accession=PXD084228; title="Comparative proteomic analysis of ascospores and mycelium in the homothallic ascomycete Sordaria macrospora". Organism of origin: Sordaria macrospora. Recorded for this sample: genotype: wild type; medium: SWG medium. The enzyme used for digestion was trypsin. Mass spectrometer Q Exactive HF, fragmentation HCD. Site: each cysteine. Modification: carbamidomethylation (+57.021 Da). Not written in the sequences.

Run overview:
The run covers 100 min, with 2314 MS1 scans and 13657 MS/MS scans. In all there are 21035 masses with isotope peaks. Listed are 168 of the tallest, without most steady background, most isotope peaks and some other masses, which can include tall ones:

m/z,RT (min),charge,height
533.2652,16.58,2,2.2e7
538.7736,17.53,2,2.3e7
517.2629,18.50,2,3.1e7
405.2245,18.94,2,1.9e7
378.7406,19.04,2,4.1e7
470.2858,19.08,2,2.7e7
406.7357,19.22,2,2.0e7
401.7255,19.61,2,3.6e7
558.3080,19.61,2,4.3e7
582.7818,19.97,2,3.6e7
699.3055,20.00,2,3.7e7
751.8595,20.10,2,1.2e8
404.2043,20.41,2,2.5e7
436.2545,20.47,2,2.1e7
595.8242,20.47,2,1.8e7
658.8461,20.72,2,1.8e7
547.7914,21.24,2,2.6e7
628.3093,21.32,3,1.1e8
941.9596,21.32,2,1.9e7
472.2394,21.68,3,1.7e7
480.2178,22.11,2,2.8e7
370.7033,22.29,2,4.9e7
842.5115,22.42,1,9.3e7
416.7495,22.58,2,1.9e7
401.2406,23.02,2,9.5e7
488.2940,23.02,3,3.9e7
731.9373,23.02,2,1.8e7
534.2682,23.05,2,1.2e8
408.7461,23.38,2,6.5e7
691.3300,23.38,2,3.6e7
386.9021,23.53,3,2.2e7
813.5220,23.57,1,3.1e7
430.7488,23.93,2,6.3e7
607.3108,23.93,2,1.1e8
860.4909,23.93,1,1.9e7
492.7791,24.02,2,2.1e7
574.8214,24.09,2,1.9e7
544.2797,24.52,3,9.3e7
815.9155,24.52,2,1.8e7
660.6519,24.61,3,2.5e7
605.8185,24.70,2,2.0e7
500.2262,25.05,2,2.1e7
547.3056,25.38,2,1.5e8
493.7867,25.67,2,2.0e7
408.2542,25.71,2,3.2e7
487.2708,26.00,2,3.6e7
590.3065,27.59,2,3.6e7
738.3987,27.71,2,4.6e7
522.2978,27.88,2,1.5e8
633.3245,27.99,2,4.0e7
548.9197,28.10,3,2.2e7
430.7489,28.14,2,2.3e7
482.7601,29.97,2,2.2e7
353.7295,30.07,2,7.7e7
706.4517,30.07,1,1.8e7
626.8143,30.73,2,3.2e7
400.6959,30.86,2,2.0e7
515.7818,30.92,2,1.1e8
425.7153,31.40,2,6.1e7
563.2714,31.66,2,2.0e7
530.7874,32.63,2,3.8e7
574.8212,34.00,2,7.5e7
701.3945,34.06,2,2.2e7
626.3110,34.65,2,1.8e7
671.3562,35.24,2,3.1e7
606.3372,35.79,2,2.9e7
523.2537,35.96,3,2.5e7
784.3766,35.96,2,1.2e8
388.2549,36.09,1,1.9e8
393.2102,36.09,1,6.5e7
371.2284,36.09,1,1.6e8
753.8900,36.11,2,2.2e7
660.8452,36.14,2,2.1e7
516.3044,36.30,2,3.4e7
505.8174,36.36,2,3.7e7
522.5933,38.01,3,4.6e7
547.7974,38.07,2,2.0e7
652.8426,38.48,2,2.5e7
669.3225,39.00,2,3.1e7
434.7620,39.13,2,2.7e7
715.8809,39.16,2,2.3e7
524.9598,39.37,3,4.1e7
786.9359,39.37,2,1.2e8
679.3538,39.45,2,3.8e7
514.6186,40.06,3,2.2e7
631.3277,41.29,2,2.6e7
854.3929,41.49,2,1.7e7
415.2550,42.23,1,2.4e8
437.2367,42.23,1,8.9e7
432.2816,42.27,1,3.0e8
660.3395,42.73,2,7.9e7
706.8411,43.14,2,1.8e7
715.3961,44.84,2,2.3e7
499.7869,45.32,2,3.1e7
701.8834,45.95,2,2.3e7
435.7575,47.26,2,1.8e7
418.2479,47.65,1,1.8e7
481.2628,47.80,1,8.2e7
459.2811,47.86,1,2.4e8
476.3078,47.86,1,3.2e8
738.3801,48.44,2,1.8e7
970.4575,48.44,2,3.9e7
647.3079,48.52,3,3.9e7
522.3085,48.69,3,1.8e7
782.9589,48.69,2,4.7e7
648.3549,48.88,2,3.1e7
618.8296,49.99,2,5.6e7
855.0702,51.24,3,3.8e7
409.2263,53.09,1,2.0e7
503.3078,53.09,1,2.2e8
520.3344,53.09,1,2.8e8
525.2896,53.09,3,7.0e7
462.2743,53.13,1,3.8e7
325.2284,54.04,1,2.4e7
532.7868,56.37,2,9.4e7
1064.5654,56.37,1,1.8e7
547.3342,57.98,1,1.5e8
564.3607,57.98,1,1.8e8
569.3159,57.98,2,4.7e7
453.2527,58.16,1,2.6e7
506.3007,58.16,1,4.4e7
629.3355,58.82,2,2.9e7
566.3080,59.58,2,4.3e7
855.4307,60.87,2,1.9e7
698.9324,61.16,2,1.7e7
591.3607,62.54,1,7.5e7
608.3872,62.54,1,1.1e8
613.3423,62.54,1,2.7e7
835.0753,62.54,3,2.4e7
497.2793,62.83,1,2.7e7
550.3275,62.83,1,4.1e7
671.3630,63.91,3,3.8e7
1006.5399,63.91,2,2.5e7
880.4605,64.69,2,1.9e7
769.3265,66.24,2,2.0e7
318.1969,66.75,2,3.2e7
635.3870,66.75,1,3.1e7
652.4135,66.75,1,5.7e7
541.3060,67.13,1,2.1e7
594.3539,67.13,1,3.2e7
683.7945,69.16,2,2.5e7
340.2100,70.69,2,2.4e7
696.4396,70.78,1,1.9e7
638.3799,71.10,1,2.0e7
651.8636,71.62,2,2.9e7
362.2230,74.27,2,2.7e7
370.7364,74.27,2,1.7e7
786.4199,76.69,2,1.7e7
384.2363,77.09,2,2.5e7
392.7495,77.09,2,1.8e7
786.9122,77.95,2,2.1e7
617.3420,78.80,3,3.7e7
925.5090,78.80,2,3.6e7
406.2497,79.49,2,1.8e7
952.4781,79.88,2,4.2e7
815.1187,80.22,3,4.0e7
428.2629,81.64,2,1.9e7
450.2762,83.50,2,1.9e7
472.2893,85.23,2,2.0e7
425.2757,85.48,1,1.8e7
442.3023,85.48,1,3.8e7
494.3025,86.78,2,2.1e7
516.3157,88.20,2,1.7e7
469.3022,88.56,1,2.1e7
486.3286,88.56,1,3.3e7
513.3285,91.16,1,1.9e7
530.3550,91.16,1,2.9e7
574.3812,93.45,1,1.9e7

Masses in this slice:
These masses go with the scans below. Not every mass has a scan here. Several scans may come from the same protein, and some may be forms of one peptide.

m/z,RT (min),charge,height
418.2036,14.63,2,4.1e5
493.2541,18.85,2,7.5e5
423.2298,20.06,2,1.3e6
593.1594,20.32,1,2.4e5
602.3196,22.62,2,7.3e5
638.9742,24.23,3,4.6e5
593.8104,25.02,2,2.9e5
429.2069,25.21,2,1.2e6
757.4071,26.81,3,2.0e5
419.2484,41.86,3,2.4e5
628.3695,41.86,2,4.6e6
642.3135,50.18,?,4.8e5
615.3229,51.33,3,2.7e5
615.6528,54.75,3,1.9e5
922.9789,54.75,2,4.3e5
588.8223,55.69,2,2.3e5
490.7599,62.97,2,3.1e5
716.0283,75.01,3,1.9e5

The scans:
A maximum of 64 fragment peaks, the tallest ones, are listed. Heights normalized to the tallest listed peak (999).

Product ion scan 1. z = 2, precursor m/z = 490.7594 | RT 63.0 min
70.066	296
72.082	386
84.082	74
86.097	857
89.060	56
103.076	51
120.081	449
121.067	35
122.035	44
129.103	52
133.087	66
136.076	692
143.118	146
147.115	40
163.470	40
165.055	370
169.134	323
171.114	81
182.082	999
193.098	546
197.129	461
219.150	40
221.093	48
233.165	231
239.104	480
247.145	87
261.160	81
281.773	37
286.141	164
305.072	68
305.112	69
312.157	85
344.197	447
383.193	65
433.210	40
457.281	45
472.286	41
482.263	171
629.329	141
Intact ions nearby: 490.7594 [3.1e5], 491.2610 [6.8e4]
Suggested sequence: VADPVFIGY (99%)
Peak identities:
70.066  imm(P)
72.082  imm(V)
86.097  imm(L/I)
120.081  imm(F)
136.076  imm(Y)
143.118  a2
169.134  internal-PV-CO
171.114  b2
182.082  y1
197.129  internal-PV
219.150  internal-VF-CO
221.093  y2-H2O
233.165  internal-FI-CO
239.104  y2
247.145  internal-VF
261.160  internal-FI
286.141  b3
312.157  internal-DPV
344.197  internal-PVF
383.193  b4
457.281  internal-PVFI
482.263  b5
629.329  b6

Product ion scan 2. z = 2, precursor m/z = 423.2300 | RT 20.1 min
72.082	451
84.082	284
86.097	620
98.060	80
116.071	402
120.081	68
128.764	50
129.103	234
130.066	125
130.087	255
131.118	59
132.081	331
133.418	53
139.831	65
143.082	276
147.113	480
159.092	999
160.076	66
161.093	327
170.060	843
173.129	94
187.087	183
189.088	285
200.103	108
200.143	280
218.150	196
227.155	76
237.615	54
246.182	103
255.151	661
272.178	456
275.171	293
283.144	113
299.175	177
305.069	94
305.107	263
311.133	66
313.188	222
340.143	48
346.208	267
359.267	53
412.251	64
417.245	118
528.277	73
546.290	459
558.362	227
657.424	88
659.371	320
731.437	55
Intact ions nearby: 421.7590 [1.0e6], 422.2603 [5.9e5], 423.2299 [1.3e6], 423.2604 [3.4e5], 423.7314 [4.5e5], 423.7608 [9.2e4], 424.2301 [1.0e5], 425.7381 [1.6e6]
Suggested sequence: WLEAAGAK (99%)
Peak identities:
84.082  imm(K-NH3)
86.097  imm(L/I)
129.103  y1-H2O
130.087  y1-NH3
147.113  y1
159.092  imm(W)
200.103  internal-AAG
218.150  y2
272.178  a2
275.171  y3
346.208  y4
417.245  y5
528.277  y6-H2O
546.290  y6
659.371  y7

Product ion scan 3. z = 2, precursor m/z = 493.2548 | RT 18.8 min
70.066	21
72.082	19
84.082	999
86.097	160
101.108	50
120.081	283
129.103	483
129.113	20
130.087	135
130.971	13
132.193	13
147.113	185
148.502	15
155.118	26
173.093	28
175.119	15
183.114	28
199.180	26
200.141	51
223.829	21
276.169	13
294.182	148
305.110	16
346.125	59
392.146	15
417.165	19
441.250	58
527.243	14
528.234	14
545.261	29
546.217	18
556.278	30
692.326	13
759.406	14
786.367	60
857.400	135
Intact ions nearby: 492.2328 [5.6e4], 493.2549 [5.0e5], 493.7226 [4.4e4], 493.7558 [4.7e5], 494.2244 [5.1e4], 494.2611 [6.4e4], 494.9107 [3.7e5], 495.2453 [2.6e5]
Suggested sequence: KATEDFFK (99%)
Peak identities:
84.082  imm(K-NH3)
101.108  a1
120.081  imm(F)
129.103  y1-H2O
130.087  y1-NH3
147.113  y1
183.114  b2-NH3
200.141  b2
276.169  y2-H2O
294.182  y2
346.125  internal-TED
392.146  internal-EDF
417.165  internal-ATED
441.250  y3
527.243  b5-H2O
528.234  b5-NH3
545.261  b5
556.278  y4
692.326  b6
786.367  y6
857.400  y7

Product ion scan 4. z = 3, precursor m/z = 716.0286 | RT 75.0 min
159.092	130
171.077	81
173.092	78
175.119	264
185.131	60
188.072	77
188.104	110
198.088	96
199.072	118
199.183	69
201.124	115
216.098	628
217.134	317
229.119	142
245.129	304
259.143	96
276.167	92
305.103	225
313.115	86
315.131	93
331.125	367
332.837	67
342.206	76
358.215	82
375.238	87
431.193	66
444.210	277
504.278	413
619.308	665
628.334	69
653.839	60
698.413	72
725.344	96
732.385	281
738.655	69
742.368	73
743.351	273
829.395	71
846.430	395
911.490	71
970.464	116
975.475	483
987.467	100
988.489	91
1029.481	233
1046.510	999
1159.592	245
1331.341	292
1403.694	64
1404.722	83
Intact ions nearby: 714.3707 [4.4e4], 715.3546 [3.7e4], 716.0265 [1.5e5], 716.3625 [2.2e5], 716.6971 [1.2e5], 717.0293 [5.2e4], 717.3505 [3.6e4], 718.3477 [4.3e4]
Suggested sequence: NTDLLADPFIAENIDEVTR (99%)
Peak identities:
175.119  y1
188.104  a2
198.088  b2-H2O
199.072  b2-NH3
201.124  internal-VT
216.098  b2
217.134  internal-PF-CO
229.119  internal-DL
245.129  internal-PF
259.143  y2-NH3
276.167  y2
313.115  b3-H2O
315.131  internal-AEN
331.125  b3
358.215  y3-NH3
375.238  y3
431.193  internal-ADPF
444.210  b4
504.278  y4
619.308  y5
628.334  b6
653.839  y11++
725.344  b7-H2O
732.385  y6
743.351  b7
829.395  y7-NH3
846.430  y7
970.464  b9-NH3
975.475  y8
987.467  b9
1029.481  y9-NH3
1046.510  y9
1159.592  y10
1403.694  y12

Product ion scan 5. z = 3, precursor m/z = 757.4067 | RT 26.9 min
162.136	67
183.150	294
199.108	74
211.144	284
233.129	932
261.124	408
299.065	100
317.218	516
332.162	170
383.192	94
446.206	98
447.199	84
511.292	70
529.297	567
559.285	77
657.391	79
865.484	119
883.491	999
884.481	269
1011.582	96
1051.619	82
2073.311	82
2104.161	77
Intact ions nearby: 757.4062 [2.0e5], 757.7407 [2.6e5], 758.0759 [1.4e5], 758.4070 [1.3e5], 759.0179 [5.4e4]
Suggested sequence: IPYANLESGNTVKPEKPN[+0.9840]GIK (90%)
Peak identities:
183.150  a2
211.144  b2
233.129  internal-PY-CO
261.124  internal-PY
317.218  y3
332.162  internal-PYA
383.192  internal-PN[+0.9840]GI
446.206  internal-PYAN
529.297  y5
559.285  b5
657.391  y6
865.484  y8-H2O
883.491  y8
1011.582  y9

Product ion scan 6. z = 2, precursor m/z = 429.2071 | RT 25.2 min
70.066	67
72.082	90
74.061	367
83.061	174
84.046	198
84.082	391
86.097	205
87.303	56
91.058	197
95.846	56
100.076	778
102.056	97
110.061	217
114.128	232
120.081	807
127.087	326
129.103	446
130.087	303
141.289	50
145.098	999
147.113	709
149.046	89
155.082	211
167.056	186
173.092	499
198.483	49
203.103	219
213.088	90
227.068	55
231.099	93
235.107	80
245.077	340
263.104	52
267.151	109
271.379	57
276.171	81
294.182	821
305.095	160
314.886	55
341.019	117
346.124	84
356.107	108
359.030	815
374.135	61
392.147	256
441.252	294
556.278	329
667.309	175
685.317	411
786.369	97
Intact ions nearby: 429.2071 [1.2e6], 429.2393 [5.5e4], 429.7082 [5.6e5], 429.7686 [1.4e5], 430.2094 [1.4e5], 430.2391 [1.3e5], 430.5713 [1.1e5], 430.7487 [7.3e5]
Against scan 3, this peptide measures about 128.10 Da lighter. The peaks in common include scan 3's y1, y2, y3, y4 and y6.
Suggested sequence: ATEDFFK (99%)
Peak identities:
74.061  imm(T)
84.046  imm(E-H2O)
84.082  imm(K-NH3)
102.056  imm(E)
120.081  imm(F)
129.103  y1-H2O
130.087  y1-NH3
145.098  a2
147.113  y1
155.082  b2-H2O
173.092  b2
203.103  internal-TE-CO
213.088  internal-TE-H2O
227.068  internal-ED-H2O
231.099  internal-TE
235.107  internal-DF-CO
245.077  internal-ED
263.104  internal-DF
276.171  y2-H2O
294.182  y2
346.124  internal-TED
374.135  internal-EDF-H2O
392.147  internal-EDF
441.252  y3
556.278  y4
667.309  y5-H2O
685.317  y5
786.369  y6

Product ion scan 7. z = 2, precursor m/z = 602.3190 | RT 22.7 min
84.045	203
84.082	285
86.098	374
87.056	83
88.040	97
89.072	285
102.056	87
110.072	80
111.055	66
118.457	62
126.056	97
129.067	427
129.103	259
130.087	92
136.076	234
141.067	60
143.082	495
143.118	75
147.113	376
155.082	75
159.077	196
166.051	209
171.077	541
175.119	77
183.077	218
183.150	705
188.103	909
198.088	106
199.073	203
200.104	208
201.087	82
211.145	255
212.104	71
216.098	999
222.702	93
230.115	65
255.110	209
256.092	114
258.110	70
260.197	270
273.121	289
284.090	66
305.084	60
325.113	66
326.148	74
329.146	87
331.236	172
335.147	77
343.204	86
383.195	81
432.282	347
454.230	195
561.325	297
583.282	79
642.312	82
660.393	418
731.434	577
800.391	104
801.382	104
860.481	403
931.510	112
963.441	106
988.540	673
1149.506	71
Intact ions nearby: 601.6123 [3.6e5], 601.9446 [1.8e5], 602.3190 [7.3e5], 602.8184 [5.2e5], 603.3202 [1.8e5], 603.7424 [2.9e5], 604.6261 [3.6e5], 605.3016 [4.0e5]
Suggested sequence: SQQEQLTELK (99%)
Peak identities:
84.045  imm(E-H2O)
84.082  imm(K-NH3)
86.098  imm(L/I)
102.056  imm(E)
129.103  y1-H2O
130.087  y1-NH3
147.113  y1
188.103  a2
198.088  b2-H2O
199.073  b2-NH3
216.098  b2
260.197  y2
326.148  b3-H2O
731.434  y6
860.481  y7
988.540  y8

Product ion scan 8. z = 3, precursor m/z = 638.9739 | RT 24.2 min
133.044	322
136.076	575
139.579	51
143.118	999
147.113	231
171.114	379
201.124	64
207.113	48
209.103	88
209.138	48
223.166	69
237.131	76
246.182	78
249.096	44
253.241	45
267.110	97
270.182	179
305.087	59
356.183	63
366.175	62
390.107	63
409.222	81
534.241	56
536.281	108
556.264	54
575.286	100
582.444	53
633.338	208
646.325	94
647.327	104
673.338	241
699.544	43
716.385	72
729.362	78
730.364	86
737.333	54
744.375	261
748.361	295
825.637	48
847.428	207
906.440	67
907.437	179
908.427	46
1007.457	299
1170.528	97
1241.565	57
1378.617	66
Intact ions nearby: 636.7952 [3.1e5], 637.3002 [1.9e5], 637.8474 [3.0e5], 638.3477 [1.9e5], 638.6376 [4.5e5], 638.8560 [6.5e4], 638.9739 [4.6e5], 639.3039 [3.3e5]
Suggested sequence: GIEHVHAYCVDNCLVK via the M+1 peak (99%)
Peak identities:
133.044  imm(C(cam))
136.076  imm(Y)
143.118  a2
147.113  y1
171.114  b2
209.103  internal-HA
246.182  y2
249.096  internal-EH-H2O
267.110  internal-EH
366.175  y6-NH3++
390.107  internal-DNC
534.241  b9++
536.281  b5
633.338  y5
673.338  b6
716.385  a7
730.364  y6-H2O
744.375  b7
748.361  y6
847.428  y7
907.437  b8
1007.457  y8
1170.528  y9
1241.565  y10
1378.617  y11

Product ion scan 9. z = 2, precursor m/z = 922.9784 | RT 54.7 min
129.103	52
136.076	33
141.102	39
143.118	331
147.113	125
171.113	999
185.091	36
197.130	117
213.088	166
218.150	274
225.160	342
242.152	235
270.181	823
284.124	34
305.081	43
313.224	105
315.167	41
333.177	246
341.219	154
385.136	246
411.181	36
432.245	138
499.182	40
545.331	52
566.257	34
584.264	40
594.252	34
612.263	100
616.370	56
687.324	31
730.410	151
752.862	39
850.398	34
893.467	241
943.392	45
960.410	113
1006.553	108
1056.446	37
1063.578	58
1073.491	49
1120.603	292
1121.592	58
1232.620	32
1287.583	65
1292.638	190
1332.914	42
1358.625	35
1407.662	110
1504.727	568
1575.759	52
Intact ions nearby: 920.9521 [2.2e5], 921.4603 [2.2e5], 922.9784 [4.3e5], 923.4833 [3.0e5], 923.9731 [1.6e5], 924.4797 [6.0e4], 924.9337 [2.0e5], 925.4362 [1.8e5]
Suggested sequence: VAVAPDGN[+0.9840]GGIYNALVDAK (95%)
Peak identities:
129.103  y1-H2O
136.076  imm(Y)
143.118  a2
147.113  y1
171.113  b2
185.091  internal-PD-CO
213.088  internal-PD
218.150  y2
242.152  internal-AVA
270.181  b3
284.124  internal-APD
313.224  a4
315.167  y3-H2O
333.177  y3
341.219  b4
385.136  internal-PDGN[+0.9840]
432.245  y4
499.182  internal-PDGN[+0.9840]GG
545.331  y5
616.370  y6
730.410  y7
752.862  y15++
893.467  y8
1006.553  y9
1063.578  y10
1120.603  y11
1292.638  y13
1407.662  y14
1504.727  y15
1575.759  y16

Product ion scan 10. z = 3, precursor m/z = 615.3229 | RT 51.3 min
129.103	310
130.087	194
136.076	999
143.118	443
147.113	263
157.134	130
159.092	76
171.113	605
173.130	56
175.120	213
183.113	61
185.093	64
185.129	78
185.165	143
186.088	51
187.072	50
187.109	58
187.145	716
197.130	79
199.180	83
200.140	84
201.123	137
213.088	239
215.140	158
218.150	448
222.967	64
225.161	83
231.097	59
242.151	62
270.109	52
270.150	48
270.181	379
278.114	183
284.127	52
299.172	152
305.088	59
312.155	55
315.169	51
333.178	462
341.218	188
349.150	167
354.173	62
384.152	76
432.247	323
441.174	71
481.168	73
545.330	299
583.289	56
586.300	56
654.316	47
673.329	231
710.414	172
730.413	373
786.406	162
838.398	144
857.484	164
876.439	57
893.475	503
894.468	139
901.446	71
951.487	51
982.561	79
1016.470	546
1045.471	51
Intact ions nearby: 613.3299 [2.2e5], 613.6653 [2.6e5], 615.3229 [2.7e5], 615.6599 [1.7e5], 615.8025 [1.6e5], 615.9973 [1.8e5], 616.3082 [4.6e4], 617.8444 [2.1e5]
Relative to scan 9, the neutral mass is about 1.00 Da lighter. The peaks in common include that scan's b4, y1, y2, y3, y4, y5, y7 and y8.
Suggested sequence: VAVAPDGNGGIYNALVDAK (99%)
Peak identities:
129.103  y1-H2O
130.087  y1-NH3
136.076  imm(Y)
143.118  a2
147.113  y1
157.134  internal-AL-CO
171.113  b2
185.093  internal-PD-CO
185.129  internal-AL
186.088  internal-NA
187.072  internal-DA
200.140  y2-H2O
201.123  y2-NH3
213.088  internal-PD
218.150  y2
242.151  internal-AVA
270.109  internal-PDG
270.181  b3
278.114  internal-YN
284.127  internal-APD
299.172  internal-NAL
315.169  y3-H2O
333.178  y3
341.218  b4
349.150  internal-YNA
384.152  internal-PDGN
432.247  y4
441.174  internal-PDGNG
545.330  y5
730.413  y7
838.398  b10
876.439  y8-NH3
893.475  y8
951.487  b11
Probable co-eluting peptide: TLDDLSYFTR, 2+, precursor 615.80. Ions: y1 175.120, b2 215.140, y4 586.300, y5 673.329, y7 901.446, y8 1016.470

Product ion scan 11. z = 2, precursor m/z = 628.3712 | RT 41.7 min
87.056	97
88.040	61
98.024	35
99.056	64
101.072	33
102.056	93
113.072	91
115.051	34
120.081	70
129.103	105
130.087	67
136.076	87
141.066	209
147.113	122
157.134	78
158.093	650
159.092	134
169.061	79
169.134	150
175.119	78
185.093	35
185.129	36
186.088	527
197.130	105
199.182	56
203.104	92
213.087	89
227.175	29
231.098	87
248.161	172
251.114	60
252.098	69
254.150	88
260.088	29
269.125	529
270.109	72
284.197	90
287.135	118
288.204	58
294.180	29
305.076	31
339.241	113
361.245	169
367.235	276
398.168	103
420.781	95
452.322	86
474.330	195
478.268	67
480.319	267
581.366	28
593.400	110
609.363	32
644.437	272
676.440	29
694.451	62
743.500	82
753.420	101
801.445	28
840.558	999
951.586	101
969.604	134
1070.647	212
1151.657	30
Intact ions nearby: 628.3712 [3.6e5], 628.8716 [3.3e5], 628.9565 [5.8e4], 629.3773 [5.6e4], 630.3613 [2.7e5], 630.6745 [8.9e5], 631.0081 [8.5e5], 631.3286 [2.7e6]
Suggested sequence: NATEPVGLILTK (99%)
Peak identities:
87.056  a1
102.056  imm(E)
129.103  y1-H2O
130.087  y1-NH3
147.113  y1
158.093  a2
169.061  b2-NH3
169.134  internal-PV-CO
186.088  b2
197.130  internal-PV
199.182  internal-LI-CO
203.104  internal-TE-CO
213.087  internal-TE-H2O
227.175  internal-LI
231.098  internal-TE
248.161  y2
254.150  internal-PVG
269.125  b3-H2O
270.109  b3-NH3
284.197  internal-GLI
287.135  b3
361.245  y3
367.235  internal-PVGL
398.168  b4-H2O
420.781  y8++
474.330  y4
480.319  internal-PVGLI
593.400  internal-PVGLIL
644.437  y6
743.500  y7
840.558  y8
951.586  y9-H2O
969.604  y9
1070.647  y10

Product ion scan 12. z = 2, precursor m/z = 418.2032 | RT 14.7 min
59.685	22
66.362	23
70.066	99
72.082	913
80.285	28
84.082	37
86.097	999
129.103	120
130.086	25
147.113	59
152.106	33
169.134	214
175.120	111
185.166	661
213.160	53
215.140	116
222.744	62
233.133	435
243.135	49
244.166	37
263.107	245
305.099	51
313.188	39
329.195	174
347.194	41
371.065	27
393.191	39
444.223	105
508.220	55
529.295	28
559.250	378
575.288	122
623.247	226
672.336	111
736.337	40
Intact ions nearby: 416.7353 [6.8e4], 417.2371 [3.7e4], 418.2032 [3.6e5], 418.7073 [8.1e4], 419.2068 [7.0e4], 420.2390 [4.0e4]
Suggested sequence: VLDDM[+15.9949]AR (99%)
Peak identities:
72.082  imm(V)
86.097  imm(L/I)
175.120  y1
185.166  a2
213.160  b2
329.195  y3-CH4SO
393.191  y3
444.223  y4-CH4SO
508.220  y4
559.250  y5-CH4SO
623.247  y5
672.336  y6-CH4SO
736.337  y6

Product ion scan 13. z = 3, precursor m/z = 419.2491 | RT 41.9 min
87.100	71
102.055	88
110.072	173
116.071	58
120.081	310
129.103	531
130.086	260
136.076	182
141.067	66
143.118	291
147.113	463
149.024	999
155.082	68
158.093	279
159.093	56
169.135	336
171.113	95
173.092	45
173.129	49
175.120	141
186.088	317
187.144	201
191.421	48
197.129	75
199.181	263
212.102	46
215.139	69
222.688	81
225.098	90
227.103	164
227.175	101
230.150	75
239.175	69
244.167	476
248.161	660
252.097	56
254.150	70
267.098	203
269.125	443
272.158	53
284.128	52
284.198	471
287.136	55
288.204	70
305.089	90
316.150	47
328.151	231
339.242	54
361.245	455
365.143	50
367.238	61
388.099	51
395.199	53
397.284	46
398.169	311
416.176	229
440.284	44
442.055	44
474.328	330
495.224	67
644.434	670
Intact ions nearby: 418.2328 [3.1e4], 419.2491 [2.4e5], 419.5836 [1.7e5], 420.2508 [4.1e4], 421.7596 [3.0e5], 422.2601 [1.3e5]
Same neutral mass as scan 11, at another charge and at about the same time. Shared peaks include scan 11's b2, b3, y1, y2, y3, y4 and y6.
Suggested sequence: NATEPVGLILTK (99%)
Peak identities:
102.055  imm(E)
116.071  y2-NH3++
129.103  y1-H2O
130.086  y1-NH3
143.118  internal-GL-CO
147.113  y1
155.082  internal-AT-H2O
158.093  a2
169.135  internal-PV-CO
171.113  internal-GL
173.092  internal-AT
186.088  b2
187.144  internal-LT-CO
197.129  internal-PV
199.181  internal-LI-CO
215.139  internal-LT
227.103  internal-EP
227.175  internal-LI
230.150  y2-H2O
248.161  y2
254.150  internal-PVG
269.125  b3-H2O
284.198  internal-GLI
287.136  b3
328.151  internal-TEP
361.245  y3
367.238  internal-PVGL
397.284  internal-GLIL
398.169  b4-H2O
416.176  b4
474.328  y4
495.224  b5-H2O
644.434  y6

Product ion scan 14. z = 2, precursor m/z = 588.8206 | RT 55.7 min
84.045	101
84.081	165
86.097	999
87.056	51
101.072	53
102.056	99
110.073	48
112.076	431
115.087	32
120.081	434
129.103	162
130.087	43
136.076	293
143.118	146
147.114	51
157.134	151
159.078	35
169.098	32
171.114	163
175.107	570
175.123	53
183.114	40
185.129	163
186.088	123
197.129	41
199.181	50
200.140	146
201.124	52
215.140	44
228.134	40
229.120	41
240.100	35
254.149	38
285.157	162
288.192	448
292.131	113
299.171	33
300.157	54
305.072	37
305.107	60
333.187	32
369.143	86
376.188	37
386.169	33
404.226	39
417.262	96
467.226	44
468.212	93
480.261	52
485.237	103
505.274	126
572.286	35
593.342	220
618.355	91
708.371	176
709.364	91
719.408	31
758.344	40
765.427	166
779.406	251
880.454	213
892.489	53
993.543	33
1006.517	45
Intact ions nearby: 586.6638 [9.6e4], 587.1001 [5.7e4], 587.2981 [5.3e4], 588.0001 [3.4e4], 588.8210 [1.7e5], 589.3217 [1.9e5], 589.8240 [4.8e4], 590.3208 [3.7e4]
Suggested sequence: VANLADIFTGR (99%)
Peak identities:
86.097  imm(L/I)
87.056  imm(N)
120.081  imm(F)
143.118  a2
171.114  b2
285.157  b3
299.171  internal-ANL
300.157  internal-LAD
333.187  y3
376.188  internal-DIF
480.261  y4
593.342  y5
708.371  y6
779.406  y7
892.489  y8
1006.517  y9

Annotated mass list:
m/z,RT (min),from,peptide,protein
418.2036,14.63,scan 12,VLDDM[+15.9949]AR,UDP-N-acetylglucosamine diphosphorylase (A0A8S9A7S6)
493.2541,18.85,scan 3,KATEDFFK,UDP-N-acetylglucosamine diphosphorylase (A0A8S9A7S6)
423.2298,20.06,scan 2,WLEAAGAK,UDP-N-acetylglucosamine diphosphorylase (A0A8S9A7S6)
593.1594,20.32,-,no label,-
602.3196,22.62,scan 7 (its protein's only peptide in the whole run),SQQEQLTELK,GDP/GTP exchange factor Sec2 N-terminal domain-containing protein (A0A8S8ZLI4) (rests on one peptide)
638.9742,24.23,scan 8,GIEHVHAYCVDNCLVK via the M+1 peak,UDP-N-acetylglucosamine diphosphorylase (A0A8S9A7S6)
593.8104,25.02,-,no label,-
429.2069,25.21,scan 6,ATEDFFK,UDP-N-acetylglucosamine diphosphorylase (A0A8S9A7S6)
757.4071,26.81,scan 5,IPYANLESGNTVKPEKPN[+0.9840]GIK,UDP-N-acetylglucosamine diphosphorylase (A0A8S9A7S6)
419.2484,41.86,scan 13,NATEPVGLILTK,UDP-N-acetylglucosamine diphosphorylase (A0A8S9A7S6)
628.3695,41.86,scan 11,NATEPVGLILTK,UDP-N-acetylglucosamine diphosphorylase (A0A8S9A7S6)
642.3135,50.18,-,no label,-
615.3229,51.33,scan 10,VAVAPDGNGGIYNALVDAK,UDP-N-acetylglucosamine diphosphorylase (A0A8S9A7S6)
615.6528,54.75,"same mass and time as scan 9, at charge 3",VAVAPDGN[+0.9840]GGIYNALVDAK,UDP-N-acetylglucosamine diphosphorylase (A0A8S9A7S6)
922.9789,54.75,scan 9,VAVAPDGN[+0.9840]GGIYNALVDAK,UDP-N-acetylglucosamine diphosphorylase (A0A8S9A7S6)
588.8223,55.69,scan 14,VANLADIFTGR,Ran GTPase activating protein 1 (A0A8S8ZUX9)
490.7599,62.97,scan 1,VADPVFIGY,UDP-N-acetylglucosamine diphosphorylase (A0A8S9A7S6)
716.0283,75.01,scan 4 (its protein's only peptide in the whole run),NTDLLADPFIAENIDEVTR,COP9 signalosome complex subunit 2 (A0A8S8ZWB1) (rests on one peptide)

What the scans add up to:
- Scans 1, 2, 3, 5, 6, 8, 9, 10, 11, 12 and 13: 9 peptides of UDP-N-acetylglucosamine diphosphorylase (SMACR_12608, A0A8S9A7S6). These scans cover residues 181-188, 225-250, 252-276, 293-304, 368-388 and 444-451 of its 487 residues.